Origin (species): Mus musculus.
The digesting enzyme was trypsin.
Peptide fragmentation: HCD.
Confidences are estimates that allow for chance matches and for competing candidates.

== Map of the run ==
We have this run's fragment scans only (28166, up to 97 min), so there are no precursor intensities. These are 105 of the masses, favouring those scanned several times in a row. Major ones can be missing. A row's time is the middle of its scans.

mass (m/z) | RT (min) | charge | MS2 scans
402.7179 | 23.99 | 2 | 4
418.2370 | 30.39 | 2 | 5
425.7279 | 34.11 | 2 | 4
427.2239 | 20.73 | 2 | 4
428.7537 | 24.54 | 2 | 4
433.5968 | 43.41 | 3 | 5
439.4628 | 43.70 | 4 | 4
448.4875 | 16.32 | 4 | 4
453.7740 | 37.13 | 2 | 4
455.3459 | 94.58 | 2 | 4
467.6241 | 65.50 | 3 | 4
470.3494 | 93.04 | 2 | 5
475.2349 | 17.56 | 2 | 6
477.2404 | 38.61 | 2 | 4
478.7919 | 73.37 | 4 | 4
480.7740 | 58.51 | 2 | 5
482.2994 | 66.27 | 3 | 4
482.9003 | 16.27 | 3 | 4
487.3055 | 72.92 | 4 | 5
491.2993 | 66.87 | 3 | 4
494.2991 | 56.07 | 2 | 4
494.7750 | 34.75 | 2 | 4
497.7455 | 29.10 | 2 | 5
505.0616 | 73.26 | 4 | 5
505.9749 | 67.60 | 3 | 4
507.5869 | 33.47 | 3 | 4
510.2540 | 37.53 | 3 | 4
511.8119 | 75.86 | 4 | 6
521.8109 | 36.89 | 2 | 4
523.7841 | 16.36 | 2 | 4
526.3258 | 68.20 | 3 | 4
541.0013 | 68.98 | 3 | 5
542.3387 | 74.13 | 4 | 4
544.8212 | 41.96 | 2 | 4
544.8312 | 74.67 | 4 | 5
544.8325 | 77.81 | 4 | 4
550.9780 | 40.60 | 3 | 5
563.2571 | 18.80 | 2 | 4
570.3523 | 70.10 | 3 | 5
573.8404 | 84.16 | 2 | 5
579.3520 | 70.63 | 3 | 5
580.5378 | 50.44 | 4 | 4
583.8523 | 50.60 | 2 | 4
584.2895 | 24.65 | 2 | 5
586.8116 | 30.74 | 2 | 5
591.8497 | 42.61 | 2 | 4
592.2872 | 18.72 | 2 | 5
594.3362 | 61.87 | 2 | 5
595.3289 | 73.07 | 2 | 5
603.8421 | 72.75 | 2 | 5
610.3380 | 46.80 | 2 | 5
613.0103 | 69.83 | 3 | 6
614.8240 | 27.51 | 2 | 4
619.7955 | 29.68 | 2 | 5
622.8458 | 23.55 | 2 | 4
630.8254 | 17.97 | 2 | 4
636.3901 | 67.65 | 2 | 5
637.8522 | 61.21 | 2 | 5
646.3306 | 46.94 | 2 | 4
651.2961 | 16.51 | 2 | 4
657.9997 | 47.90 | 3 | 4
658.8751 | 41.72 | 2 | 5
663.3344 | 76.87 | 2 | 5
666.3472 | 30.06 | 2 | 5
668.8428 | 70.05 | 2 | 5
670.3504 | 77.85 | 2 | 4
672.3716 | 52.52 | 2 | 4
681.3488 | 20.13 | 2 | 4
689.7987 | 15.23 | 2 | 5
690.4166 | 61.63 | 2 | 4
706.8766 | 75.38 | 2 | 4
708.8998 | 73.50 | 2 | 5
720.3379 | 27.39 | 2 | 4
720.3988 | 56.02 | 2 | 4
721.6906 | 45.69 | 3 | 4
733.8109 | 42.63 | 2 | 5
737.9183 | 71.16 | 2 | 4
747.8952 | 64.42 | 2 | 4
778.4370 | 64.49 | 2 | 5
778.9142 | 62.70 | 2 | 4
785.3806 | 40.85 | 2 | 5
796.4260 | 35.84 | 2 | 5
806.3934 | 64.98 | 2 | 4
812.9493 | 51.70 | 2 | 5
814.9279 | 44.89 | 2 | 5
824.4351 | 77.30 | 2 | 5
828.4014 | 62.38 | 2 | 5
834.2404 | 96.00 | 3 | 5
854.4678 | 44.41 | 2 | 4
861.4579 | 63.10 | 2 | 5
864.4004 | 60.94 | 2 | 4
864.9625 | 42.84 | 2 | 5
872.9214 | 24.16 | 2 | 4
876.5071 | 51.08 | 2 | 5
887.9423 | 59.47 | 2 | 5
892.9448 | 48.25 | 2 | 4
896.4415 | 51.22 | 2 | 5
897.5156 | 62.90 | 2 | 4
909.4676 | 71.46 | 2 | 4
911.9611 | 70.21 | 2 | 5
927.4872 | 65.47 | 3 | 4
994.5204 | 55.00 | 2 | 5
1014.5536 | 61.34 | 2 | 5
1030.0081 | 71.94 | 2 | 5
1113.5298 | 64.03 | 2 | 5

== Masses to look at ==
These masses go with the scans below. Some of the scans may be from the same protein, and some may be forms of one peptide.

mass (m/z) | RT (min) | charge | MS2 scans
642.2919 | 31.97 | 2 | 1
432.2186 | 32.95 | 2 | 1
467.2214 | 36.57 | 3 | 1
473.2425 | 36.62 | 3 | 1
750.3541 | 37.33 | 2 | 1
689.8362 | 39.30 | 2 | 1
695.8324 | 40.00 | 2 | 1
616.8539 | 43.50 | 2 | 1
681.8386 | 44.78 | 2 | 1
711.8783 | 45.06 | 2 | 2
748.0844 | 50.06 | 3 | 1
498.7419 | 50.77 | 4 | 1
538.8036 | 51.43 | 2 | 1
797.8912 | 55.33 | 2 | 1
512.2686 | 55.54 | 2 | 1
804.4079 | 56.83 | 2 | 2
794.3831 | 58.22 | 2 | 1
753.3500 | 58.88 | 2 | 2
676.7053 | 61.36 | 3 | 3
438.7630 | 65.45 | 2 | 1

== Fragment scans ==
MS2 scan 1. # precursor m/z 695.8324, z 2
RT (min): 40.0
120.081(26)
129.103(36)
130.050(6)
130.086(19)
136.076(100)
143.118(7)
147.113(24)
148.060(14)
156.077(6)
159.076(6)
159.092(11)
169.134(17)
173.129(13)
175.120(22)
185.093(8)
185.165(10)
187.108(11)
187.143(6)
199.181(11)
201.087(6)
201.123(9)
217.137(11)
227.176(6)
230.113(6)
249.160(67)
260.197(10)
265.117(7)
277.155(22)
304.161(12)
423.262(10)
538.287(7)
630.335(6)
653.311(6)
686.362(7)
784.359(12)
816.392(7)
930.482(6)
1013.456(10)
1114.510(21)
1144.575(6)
Potential peptides: {"IYTTQMDDYLK": "confident"}
Identified fragments: [(147.113, "y1"), (260.197, "y2"), (423.262, "y3"), (538.287, "y4"), (653.311, "y5"), (784.359, "y6"), (1013.456, "y8"), (1114.510, "y9"), (277.155, "b2"), (129.103, "y1-H2O"), (130.086, "y1-NH3"), (249.160, "a2"), (230.113, "int(TQ)"), (265.117, "int(YT)"), (136.076, "imm(Y)")]

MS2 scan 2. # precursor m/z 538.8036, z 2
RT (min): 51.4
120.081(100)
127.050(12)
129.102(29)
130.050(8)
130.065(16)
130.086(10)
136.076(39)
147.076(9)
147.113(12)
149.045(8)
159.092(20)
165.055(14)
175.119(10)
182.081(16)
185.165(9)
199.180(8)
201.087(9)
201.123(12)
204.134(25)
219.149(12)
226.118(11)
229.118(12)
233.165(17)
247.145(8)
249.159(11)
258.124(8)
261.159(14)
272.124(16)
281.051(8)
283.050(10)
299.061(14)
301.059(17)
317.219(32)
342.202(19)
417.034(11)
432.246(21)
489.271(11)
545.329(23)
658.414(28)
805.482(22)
Potential peptides: {"GDVFLLDLGK": "confident"}
Identified fragments: [(147.113, "y1"), (204.134, "y2"), (317.219, "y3"), (432.246, "y4"), (545.329, "y5"), (658.414, "y6"), (805.482, "y7"), (272.124, "b3"), (129.102, "y1-H2O"), (130.086, "y1-NH3"), (201.123, "int(LD-CO)"), (219.149, "int(VF-CO)"), (229.118, "int(LD)"), (233.165, "int(FL-CO)"), (247.145, "int(VF)"), (261.159, "int(FL)"), (342.202, "int(LLD)"), (489.271, "int(FLLD)"), (120.081, "imm(F)")]

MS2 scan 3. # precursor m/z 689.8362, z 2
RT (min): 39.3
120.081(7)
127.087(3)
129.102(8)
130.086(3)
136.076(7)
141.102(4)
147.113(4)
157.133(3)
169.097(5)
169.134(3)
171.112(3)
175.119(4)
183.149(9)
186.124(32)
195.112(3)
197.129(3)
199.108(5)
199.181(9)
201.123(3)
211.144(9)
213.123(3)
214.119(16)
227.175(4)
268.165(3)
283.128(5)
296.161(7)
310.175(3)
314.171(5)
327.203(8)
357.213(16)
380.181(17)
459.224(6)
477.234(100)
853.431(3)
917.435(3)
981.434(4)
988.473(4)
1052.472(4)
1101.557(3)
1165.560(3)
Potential peptides: {"NVLAGEVEM(+15.99)SWK": "fairly confident"}
Identified fragments: [(147.113, "y1"), (981.434, "y8"), (1052.472, "y9"), (1165.560, "y10"), (214.119, "b2"), (327.203, "b3"), (129.102, "y1-H2O"), (130.086, "y1-NH3"), (917.435, "y8-CH4SO"), (988.473, "y9-CH4SO"), (1101.557, "y10-CH4SO"), (310.175, "b3-NH3"), (186.124, "a2")]

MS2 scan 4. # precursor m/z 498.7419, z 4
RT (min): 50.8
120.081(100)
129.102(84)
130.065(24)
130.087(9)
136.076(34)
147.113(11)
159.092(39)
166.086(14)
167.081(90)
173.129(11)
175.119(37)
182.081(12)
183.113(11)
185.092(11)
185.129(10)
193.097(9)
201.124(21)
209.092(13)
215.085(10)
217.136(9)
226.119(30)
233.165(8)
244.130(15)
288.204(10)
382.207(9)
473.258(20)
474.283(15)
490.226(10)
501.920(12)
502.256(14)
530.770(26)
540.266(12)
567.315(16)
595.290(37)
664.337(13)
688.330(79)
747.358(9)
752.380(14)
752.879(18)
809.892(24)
Potential peptides: {"EMIDKWEDRWEWLR": "confident"}
Identified fragments: [(175.119, "y1"), (288.204, "y2"), (474.283, "y3"), (473.258, "y6 2+"), (530.770, "y7 2+"), (595.290, "y8 2+"), (688.330, "y9 2+"), (752.380, "y10 2+"), (501.920, "y10 3+"), (809.892, "y11 2+"), (540.266, "y11 3+"), (159.092, "imm(W)"), (502.256, "y10 3+ iso1"), (752.879, "y10 2+ iso1")]

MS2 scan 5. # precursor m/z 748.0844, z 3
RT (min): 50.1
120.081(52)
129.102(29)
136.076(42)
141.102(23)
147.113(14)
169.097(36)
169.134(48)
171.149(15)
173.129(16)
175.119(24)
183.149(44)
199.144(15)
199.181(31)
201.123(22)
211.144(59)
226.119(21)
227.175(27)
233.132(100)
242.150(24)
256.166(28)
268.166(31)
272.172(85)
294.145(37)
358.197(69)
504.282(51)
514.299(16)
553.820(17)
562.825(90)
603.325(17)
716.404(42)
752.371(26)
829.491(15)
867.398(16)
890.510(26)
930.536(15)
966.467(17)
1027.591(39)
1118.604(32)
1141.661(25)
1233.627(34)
Potential peptides: {"LLIQVGHEPMPPTLGTNVLGR": "fairly confident"}
Identified fragments: [(175.119, "y1"), (716.404, "y7"), (829.491, "y8"), (930.536, "y9"), (1027.591, "y10"), (514.299, "y10 2+"), (562.825, "y11 2+"), (227.175, "b2"), (890.510, "b8"), (1118.604, "b10"), (553.820, "y11-H2O 2+"), (199.181, "a2")]

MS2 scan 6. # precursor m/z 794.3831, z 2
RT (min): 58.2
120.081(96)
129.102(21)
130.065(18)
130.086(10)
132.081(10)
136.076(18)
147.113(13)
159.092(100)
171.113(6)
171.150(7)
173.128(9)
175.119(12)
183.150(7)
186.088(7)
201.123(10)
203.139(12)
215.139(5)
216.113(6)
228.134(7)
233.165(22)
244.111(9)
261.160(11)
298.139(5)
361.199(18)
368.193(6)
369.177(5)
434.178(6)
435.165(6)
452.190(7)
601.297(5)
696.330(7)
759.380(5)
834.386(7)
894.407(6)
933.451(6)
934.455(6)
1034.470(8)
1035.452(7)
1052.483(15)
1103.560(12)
Potential peptides: {"QGHEPPTFTGWFLA": "fairly confident"}
Identified fragments: [(203.139, "y2"), (186.088, "b2"), (452.190, "b4"), (894.407, "b8"), (1052.483, "b10"), (434.178, "b4-H2O"), (435.165, "b4-NH3"), (1034.470, "b10-H2O"), (1035.452, "b10-NH3"), (216.113, "int(GW-CO)"), (233.165, "int(FL-CO)"), (244.111, "int(GW)"), (261.160, "int(FL)"), (601.297, "int(PPTFTG)"), (120.081, "imm(F)"), (159.092, "imm(W)")]

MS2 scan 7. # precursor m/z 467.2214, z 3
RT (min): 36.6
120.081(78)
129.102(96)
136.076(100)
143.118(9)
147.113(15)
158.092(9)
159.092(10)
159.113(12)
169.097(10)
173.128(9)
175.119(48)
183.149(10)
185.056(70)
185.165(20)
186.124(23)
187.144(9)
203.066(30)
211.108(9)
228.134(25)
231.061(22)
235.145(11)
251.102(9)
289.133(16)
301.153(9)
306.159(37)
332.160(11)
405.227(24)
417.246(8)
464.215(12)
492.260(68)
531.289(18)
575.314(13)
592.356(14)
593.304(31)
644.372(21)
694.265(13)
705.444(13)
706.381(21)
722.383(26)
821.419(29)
Potential peptides: {"DDYGKDLTSVMR": "confident"}
Identified fragments: [(175.119, "y1"), (306.159, "y2"), (405.227, "y3"), (492.260, "y4"), (593.304, "y5"), (821.419, "y7"), (231.061, "b2"), (694.265, "b6"), (158.092, "y1-NH3"), (289.133, "y2-NH3"), (203.066, "a2"), (186.124, "int(GK)"), (301.153, "int(GKD)"), (464.215, "int(DYGK)"), (136.076, "imm(Y)")]

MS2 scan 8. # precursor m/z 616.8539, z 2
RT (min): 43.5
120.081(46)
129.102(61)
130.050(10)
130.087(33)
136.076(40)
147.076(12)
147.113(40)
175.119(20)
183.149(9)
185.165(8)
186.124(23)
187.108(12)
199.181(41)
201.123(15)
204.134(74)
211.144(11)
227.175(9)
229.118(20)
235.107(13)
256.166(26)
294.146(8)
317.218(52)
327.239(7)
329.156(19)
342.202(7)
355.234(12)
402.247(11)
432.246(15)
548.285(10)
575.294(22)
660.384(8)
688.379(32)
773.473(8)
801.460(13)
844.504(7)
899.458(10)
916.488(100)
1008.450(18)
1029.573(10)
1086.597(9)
Compared with scan 2, the neutral mass is about 156.10 Da heavier. Shared peaks include that scan's y1, y2, y3 and y4.
Potential peptides: {"RGDVFLLDLGK": "confident"}
Identified fragments: [(147.113, "y1"), (204.134, "y2"), (317.218, "y3"), (432.246, "y4"), (329.156, "b3"), (575.294, "b5"), (688.379, "b6"), (801.460, "b7"), (916.488, "b8"), (1029.573, "b9"), (1086.597, "b10"), (129.102, "y1-H2O"), (130.087, "y1-NH3"), (186.124, "y2-H2O"), (187.108, "y2-NH3"), (899.458, "b8-NH3"), (660.384, "a6"), (199.181, "int(LL-CO)"), (201.123, "int(LD-CO)"), (227.175, "int(LL)"), (229.118, "int(LD)"), (342.202, "int(LLD)"), (120.081, "imm(F)")]

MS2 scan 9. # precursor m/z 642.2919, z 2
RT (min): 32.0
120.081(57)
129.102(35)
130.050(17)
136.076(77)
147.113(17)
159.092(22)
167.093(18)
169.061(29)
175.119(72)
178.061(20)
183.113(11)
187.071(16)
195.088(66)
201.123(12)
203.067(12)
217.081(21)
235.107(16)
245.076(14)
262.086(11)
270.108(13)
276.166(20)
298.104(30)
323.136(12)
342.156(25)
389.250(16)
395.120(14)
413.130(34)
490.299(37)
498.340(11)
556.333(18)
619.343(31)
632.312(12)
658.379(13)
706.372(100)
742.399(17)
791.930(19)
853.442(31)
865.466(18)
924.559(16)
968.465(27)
Potential peptides: {"EGEDFSETLTR": "confident"}
Identified fragments: [(175.119, "y1"), (276.166, "y2"), (389.250, "y3"), (490.299, "y4"), (619.343, "y5"), (706.372, "y6"), (853.442, "y7"), (968.465, "y8"), (187.071, "b2"), (169.061, "b2-H2O"), (298.104, "b3-H2O"), (413.130, "b4-H2O"), (217.081, "int(SE)"), (235.107, "int(FS)"), (245.076, "int(ED)"), (120.081, "imm(F)")]

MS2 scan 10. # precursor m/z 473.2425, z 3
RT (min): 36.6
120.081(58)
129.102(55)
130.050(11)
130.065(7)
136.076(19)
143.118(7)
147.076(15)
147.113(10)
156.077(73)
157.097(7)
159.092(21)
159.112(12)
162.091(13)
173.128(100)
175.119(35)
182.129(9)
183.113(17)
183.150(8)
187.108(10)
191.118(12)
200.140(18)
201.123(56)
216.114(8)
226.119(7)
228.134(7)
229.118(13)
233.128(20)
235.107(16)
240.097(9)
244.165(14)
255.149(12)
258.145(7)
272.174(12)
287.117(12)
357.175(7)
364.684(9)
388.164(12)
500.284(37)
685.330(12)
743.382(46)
Potential peptides: {"VEQVKFDALTMH": "leaning"}
Identified fragments: [(156.077, "y1"), (287.117, "y2"), (388.164, "y3"), (229.118, "b2"), (357.175, "b3"), (201.123, "a2"), (120.081, "imm(F)")]

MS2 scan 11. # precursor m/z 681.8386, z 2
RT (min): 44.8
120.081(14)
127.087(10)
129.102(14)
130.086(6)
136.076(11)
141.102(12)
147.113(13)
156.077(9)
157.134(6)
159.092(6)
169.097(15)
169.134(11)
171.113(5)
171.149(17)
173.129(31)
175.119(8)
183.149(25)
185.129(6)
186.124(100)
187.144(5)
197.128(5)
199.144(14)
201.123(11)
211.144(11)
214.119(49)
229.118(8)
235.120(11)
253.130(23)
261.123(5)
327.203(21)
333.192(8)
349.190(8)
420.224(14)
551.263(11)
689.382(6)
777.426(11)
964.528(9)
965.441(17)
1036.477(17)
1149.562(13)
Compared with scan 3, the neutral mass is about 16.00 Da lighter. The peaks in common include that scan's b2, b3 and y1. Moved by the same mass: that scan's y8 to 965.441, y9 to 1036.477, y10 to 1149.562.
Potential peptides: {"NVLAGEVEMSWK": "confident"}
Identified fragments: [(147.113, "y1"), (333.192, "y2"), (420.224, "y3"), (551.263, "y4"), (965.441, "y8"), (1036.477, "y9"), (1149.562, "y10"), (214.119, "b2"), (327.203, "b3"), (129.102, "y1-H2O"), (130.086, "y1-NH3"), (186.124, "a2"), (157.134, "int(LA-CO)"), (185.129, "int(LA)"), (201.123, "int(EV-CO)"), (229.118, "int(EV)"), (159.092, "imm(W)")]

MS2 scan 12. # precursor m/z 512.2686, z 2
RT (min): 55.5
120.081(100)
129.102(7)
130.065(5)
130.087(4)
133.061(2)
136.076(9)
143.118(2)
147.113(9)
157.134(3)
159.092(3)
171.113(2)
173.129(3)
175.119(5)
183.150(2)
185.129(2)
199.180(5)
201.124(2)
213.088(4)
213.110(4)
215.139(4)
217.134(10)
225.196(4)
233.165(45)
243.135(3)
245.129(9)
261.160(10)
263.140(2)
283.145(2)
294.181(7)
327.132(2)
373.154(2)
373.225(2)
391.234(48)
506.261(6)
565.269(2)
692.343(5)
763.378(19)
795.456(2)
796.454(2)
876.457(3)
Potential peptides: {"FLAWDPFK": "confident"}
Identified fragments: [(147.113, "y1"), (294.181, "y2"), (391.234, "y3"), (506.261, "y4"), (692.343, "y5"), (763.378, "y6"), (876.457, "y7"), (261.160, "b2"), (129.102, "y1-H2O"), (130.087, "y1-NH3"), (373.225, "y3-H2O"), (233.165, "a2"), (157.134, "int(LA-CO)"), (185.129, "int(LA)"), (213.088, "int(DP)"), (217.134, "int(PF-CO)"), (245.129, "int(PF)"), (373.154, "int(AWD)"), (120.081, "imm(F)"), (159.092, "imm(W)")]

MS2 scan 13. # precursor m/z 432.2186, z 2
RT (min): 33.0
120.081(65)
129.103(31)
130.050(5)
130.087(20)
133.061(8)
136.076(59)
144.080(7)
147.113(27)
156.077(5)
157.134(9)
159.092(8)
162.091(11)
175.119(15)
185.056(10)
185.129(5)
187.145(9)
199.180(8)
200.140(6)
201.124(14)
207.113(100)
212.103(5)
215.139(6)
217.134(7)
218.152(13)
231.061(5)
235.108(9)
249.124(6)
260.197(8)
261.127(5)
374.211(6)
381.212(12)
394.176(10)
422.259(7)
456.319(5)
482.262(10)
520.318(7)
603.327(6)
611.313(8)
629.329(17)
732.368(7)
Potential peptides: {"SFFTYAK": "confident"}
Identified fragments: [(147.113, "y1"), (218.152, "y2"), (381.212, "y3"), (482.262, "y4"), (629.329, "y5"), (235.108, "b2"), (129.103, "y1-H2O"), (130.087, "y1-NH3"), (200.140, "y2-H2O"), (201.124, "y2-NH3"), (611.313, "y5-H2O"), (207.113, "a2"), (249.124, "int(FT)"), (120.081, "imm(F)"), (136.076, "imm(Y)")]

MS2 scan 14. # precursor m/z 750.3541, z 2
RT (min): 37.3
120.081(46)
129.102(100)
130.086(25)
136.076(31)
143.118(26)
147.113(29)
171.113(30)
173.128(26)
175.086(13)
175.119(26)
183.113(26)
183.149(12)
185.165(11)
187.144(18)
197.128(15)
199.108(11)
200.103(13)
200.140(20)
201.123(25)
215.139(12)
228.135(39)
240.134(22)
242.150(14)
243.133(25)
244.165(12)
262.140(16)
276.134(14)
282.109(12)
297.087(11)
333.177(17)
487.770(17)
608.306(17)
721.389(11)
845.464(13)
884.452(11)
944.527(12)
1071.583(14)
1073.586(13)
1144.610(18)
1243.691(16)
Potential peptides: {"LSDGNEYLFQAKD": "confident"}
Identified fragments: [(262.140, "y2"), (333.177, "y3"), (608.306, "y5"), (721.389, "y6"), (884.452, "y7"), (201.123, "b2"), (183.113, "b2-H2O"), (173.128, "a2"), (120.081, "imm(F)"), (136.076, "imm(Y)")]

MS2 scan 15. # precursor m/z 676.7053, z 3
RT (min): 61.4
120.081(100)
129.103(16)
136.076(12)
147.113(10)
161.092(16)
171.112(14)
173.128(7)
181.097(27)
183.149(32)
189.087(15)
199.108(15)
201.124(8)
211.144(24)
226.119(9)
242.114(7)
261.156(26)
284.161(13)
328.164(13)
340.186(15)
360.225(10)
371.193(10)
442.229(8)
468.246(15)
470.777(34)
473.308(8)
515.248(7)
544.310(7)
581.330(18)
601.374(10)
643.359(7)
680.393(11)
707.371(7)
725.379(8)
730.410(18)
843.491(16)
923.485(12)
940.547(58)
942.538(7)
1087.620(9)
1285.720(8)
Potential peptides: {"TSLSSGPLPTFPLEQLVNK": "confident"}
Identified fragments: [(147.113, "y1"), (261.156, "y2"), (360.225, "y3"), (473.308, "y4"), (730.410, "y6"), (843.491, "y7"), (940.547, "y8"), (470.777, "y8 2+"), (1087.620, "y9"), (544.310, "y9 2+"), (1285.720, "y11"), (643.359, "y11 2+"), (189.087, "b2"), (129.103, "y1-H2O"), (284.161, "b3-H2O"), (371.193, "b4-H2O"), (515.248, "b6-H2O"), (725.379, "b8-H2O"), (923.485, "b10-H2O"), (161.092, "a2"), (171.112, "int(PT-CO)"), (173.128, "int(SL-CO)"), (181.097, "int(PT-H2O)"), (183.149, "int(PL-CO)"), (199.108, "int(PT)"), (201.124, "int(SL)"), (211.144, "int(PL)"), (242.114, "int(SGP)"), (340.186, "int(PLE)"), (468.246, "int(PLEQ)"), (581.330, "int(PLEQL)"), (120.081, "imm(F)")]

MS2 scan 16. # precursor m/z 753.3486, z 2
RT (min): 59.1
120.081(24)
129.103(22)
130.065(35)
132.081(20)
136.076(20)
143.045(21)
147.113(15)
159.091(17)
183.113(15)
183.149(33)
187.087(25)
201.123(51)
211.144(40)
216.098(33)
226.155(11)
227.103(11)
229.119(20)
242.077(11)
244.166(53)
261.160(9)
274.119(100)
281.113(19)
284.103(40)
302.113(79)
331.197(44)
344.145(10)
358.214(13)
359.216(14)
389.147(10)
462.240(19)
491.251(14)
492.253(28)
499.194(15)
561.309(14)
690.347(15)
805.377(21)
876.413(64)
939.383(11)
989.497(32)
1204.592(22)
Potential peptides: {"DWSQIADEVMSPK": "confident"}
Identified fragments: [(147.113, "y1"), (244.166, "y2"), (331.197, "y3"), (462.240, "y4"), (561.309, "y5"), (690.347, "y6"), (805.377, "y7"), (876.413, "y8"), (989.497, "y9"), (1204.592, "y11"), (302.113, "b2"), (389.147, "b3"), (129.103, "y1-H2O"), (226.155, "y2-H2O"), (284.103, "b2-H2O"), (499.194, "b4-H2O"), (274.119, "a2"), (201.123, "int(EV-CO)"), (216.098, "int(SQ)"), (229.119, "int(EV)"), (344.145, "int(DEV)"), (159.091, "imm(W)")]

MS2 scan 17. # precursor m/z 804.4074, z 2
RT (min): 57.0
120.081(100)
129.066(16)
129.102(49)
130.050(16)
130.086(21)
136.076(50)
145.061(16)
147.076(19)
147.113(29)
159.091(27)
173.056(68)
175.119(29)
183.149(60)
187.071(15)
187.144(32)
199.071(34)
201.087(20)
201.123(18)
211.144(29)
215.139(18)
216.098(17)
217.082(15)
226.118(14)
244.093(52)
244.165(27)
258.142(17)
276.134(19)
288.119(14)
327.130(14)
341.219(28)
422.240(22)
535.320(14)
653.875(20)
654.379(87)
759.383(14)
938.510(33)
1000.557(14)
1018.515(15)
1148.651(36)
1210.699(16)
Potential peptides: {"DGAESPIFQQLFQK": "confident"}
Identified fragments: [(147.113, "y1"), (422.240, "y3"), (535.320, "y4"), (938.510, "y7"), (1148.651, "y9"), (173.056, "b2"), (244.093, "b3"), (129.102, "y1-H2O"), (130.086, "y1-NH3"), (258.142, "y2-NH3"), (145.061, "a2"), (216.098, "a3"), (288.119, "int(AES)"), (120.081, "imm(F)")]

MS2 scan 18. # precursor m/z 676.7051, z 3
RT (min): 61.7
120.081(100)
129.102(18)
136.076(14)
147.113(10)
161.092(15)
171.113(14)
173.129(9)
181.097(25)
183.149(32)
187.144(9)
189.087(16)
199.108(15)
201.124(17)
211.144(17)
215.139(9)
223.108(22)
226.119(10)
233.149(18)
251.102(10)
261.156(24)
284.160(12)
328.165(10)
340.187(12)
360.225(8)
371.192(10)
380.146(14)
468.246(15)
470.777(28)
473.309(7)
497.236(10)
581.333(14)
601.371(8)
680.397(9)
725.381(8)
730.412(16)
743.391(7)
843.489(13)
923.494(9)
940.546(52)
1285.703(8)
The same precursor as scan 15 and at about the same time. The peaks in common include scan 15's y2, y3, y4, y6, y7, y8, y8 2+ and y11.
Potential peptides: {"TSLSSGPLPTFPLEQLVNK": "confident"}
Identified fragments: [(147.113, "y1"), (261.156, "y2"), (360.225, "y3"), (473.309, "y4"), (601.371, "y5"), (730.412, "y6"), (843.489, "y7"), (940.546, "y8"), (470.777, "y8 2+"), (1285.703, "y11"), (189.087, "b2"), (743.391, "b8"), (129.102, "y1-H2O"), (284.160, "b3-H2O"), (371.192, "b4-H2O"), (725.381, "b8-H2O"), (161.092, "a2"), (171.113, "int(PT-CO)"), (173.129, "int(SL-CO)"), (181.097, "int(PT-H2O)"), (183.149, "int(PL-CO)"), (199.108, "int(PT)"), (201.124, "int(SL)"), (211.144, "int(PL)"), (340.187, "int(PLE)"), (468.246, "int(PLEQ)"), (581.333, "int(PLEQL)"), (680.397, "int(PLEQLV)"), (120.081, "imm(F)")]

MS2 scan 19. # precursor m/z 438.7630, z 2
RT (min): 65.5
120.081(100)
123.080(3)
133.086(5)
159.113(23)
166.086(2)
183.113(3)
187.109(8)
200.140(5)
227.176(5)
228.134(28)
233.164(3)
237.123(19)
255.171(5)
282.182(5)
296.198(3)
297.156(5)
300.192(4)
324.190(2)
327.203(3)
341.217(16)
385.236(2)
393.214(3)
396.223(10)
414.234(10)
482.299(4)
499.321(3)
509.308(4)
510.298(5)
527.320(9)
Potential peptides: {"SVINLLFA": "confident"}
Identified fragments: [(237.123, "y2"), (187.109, "b2"), (300.192, "b3"), (414.234, "b4"), (527.320, "b5"), (282.182, "b3-H2O"), (396.223, "b4-H2O"), (509.308, "b5-H2O"), (510.298, "b5-NH3"), (159.113, "a2"), (499.321, "a5"), (200.140, "int(IN-CO)"), (227.176, "int(LL)"), (228.134, "int(IN)"), (327.203, "int(VIN)"), (341.217, "int(INL)"), (120.081, "imm(F)")]

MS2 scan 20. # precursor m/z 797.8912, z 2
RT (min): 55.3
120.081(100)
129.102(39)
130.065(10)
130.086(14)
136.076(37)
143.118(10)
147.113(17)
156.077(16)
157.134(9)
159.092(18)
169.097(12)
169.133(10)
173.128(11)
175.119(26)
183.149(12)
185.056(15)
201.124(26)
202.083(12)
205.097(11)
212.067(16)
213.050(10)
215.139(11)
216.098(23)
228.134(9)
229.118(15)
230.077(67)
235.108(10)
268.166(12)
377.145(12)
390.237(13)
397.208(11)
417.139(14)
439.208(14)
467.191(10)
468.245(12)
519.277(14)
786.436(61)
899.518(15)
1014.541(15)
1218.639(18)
Potential peptides: {"DNFGFDLPAVEAATK": "confident"}
Identified fragments: [(147.113, "y1"), (390.237, "y4"), (519.277, "y5"), (786.436, "y8"), (899.518, "y9"), (1014.541, "y10"), (1218.639, "y12"), (230.077, "b2"), (377.145, "b3"), (129.102, "y1-H2O"), (130.086, "y1-NH3"), (212.067, "b2-H2O"), (213.050, "b2-NH3"), (417.139, "b4-NH3"), (202.083, "a2"), (169.097, "int(PA)"), (201.124, "int(DL-CO)"), (205.097, "int(FG)"), (229.118, "int(DL)"), (268.166, "int(PAV)"), (397.208, "int(DLPA)"), (467.191, "int(FGFD)"), (468.245, "int(PAVEA)"), (120.081, "imm(F)")]

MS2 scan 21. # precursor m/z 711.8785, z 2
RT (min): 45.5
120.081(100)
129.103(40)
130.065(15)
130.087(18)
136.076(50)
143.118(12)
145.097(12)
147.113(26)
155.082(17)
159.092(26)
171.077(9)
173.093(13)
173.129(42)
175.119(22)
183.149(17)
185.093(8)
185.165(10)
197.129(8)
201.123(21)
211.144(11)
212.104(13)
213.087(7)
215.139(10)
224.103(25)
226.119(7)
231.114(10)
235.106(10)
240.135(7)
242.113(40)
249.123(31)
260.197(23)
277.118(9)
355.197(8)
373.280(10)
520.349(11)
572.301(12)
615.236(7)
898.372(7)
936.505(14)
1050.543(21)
Potential peptides: {"ATSLNSN(+0.98)DVFILK": "fairly confident"}
Identified fragments: [(147.113, "y1"), (260.197, "y2"), (373.280, "y3"), (520.349, "y4"), (936.505, "y8"), (1050.543, "y9"), (173.093, "b2"), (129.103, "y1-H2O"), (130.087, "y1-NH3"), (155.082, "b2-H2O"), (242.113, "b3-H2O"), (355.197, "b4-H2O"), (145.097, "a2"), (173.129, "int(SL-CO)"), (201.123, "int(SL)"), (120.081, "imm(F)")]

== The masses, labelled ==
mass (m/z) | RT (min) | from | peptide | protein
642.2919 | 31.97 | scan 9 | EGEDFSETLTR | Hspa5
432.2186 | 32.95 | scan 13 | SFFTYAK | Mtch1
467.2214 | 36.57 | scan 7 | DDYGKDLTSVMR | Sptbn1
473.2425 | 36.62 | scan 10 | VEQVKFDALTMH (uncertain) | Vil1, if the peptide is right
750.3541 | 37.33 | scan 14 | LSDGNEYLFQAKD | Sptbn1
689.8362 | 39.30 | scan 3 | NVLAGEVEM(+15.99)SWK | Vil1
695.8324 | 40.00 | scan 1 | IYTTQMDDYLK | Vil1
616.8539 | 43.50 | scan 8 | RGDVFLLDLGK | Vil1
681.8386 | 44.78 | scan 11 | NVLAGEVEMSWK | Vil1
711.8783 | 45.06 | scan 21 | ATSLNSN(+0.98)DVFILK | Vil1
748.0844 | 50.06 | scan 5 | LLIQVGHEPMPPTLGTNVLGR | Mtch1
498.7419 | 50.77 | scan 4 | EMIDKWEDRWEWLR | Sptbn1
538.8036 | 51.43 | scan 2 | GDVFLLDLGK | Vil1
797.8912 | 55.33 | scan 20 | DNFGFDLPAVEAATK | Sptbn1
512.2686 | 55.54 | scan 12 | FLAWDPFK | Vil1
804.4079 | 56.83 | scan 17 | DGAESPIFQQLFQK | Vil1
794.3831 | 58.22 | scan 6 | QGHEPPTFTGWFLA | Vil1
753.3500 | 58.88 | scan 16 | DWSQIADEVMSPK | Vil1
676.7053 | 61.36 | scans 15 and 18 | TSLSSGPLPTFPLEQLVNK | Vil1
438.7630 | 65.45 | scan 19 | SVINLLFA | Gls

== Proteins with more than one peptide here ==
- Scans 1, 2, 3, 6, 8, 11, 12, 15, 16, 17, 18 and 21: 10 peptides of Villin-1 (Vil1, Q62468). These scans cover residues 80-90, 147-158, 162-172, 335-348, 537-549, 700-718, 737-749 and 757-775 of its 827 residues. Scan 10 may belong here too.
- Scans 4, 7, 14 and 20: 4 peptides of Spectrin beta chain, non-erythrocytic 1 (Sptbn1, Q62261). These scans cover residues 448-462, 664-675, 2001-2014 and 2278-2290 of its 2363 residues.
- Scans 5 and 13: 2 peptides of Mitochondrial carrier homolog 1 (Mtch1, Q791T5). These scans cover residues 104-124 and 131-137 of its 389 residues.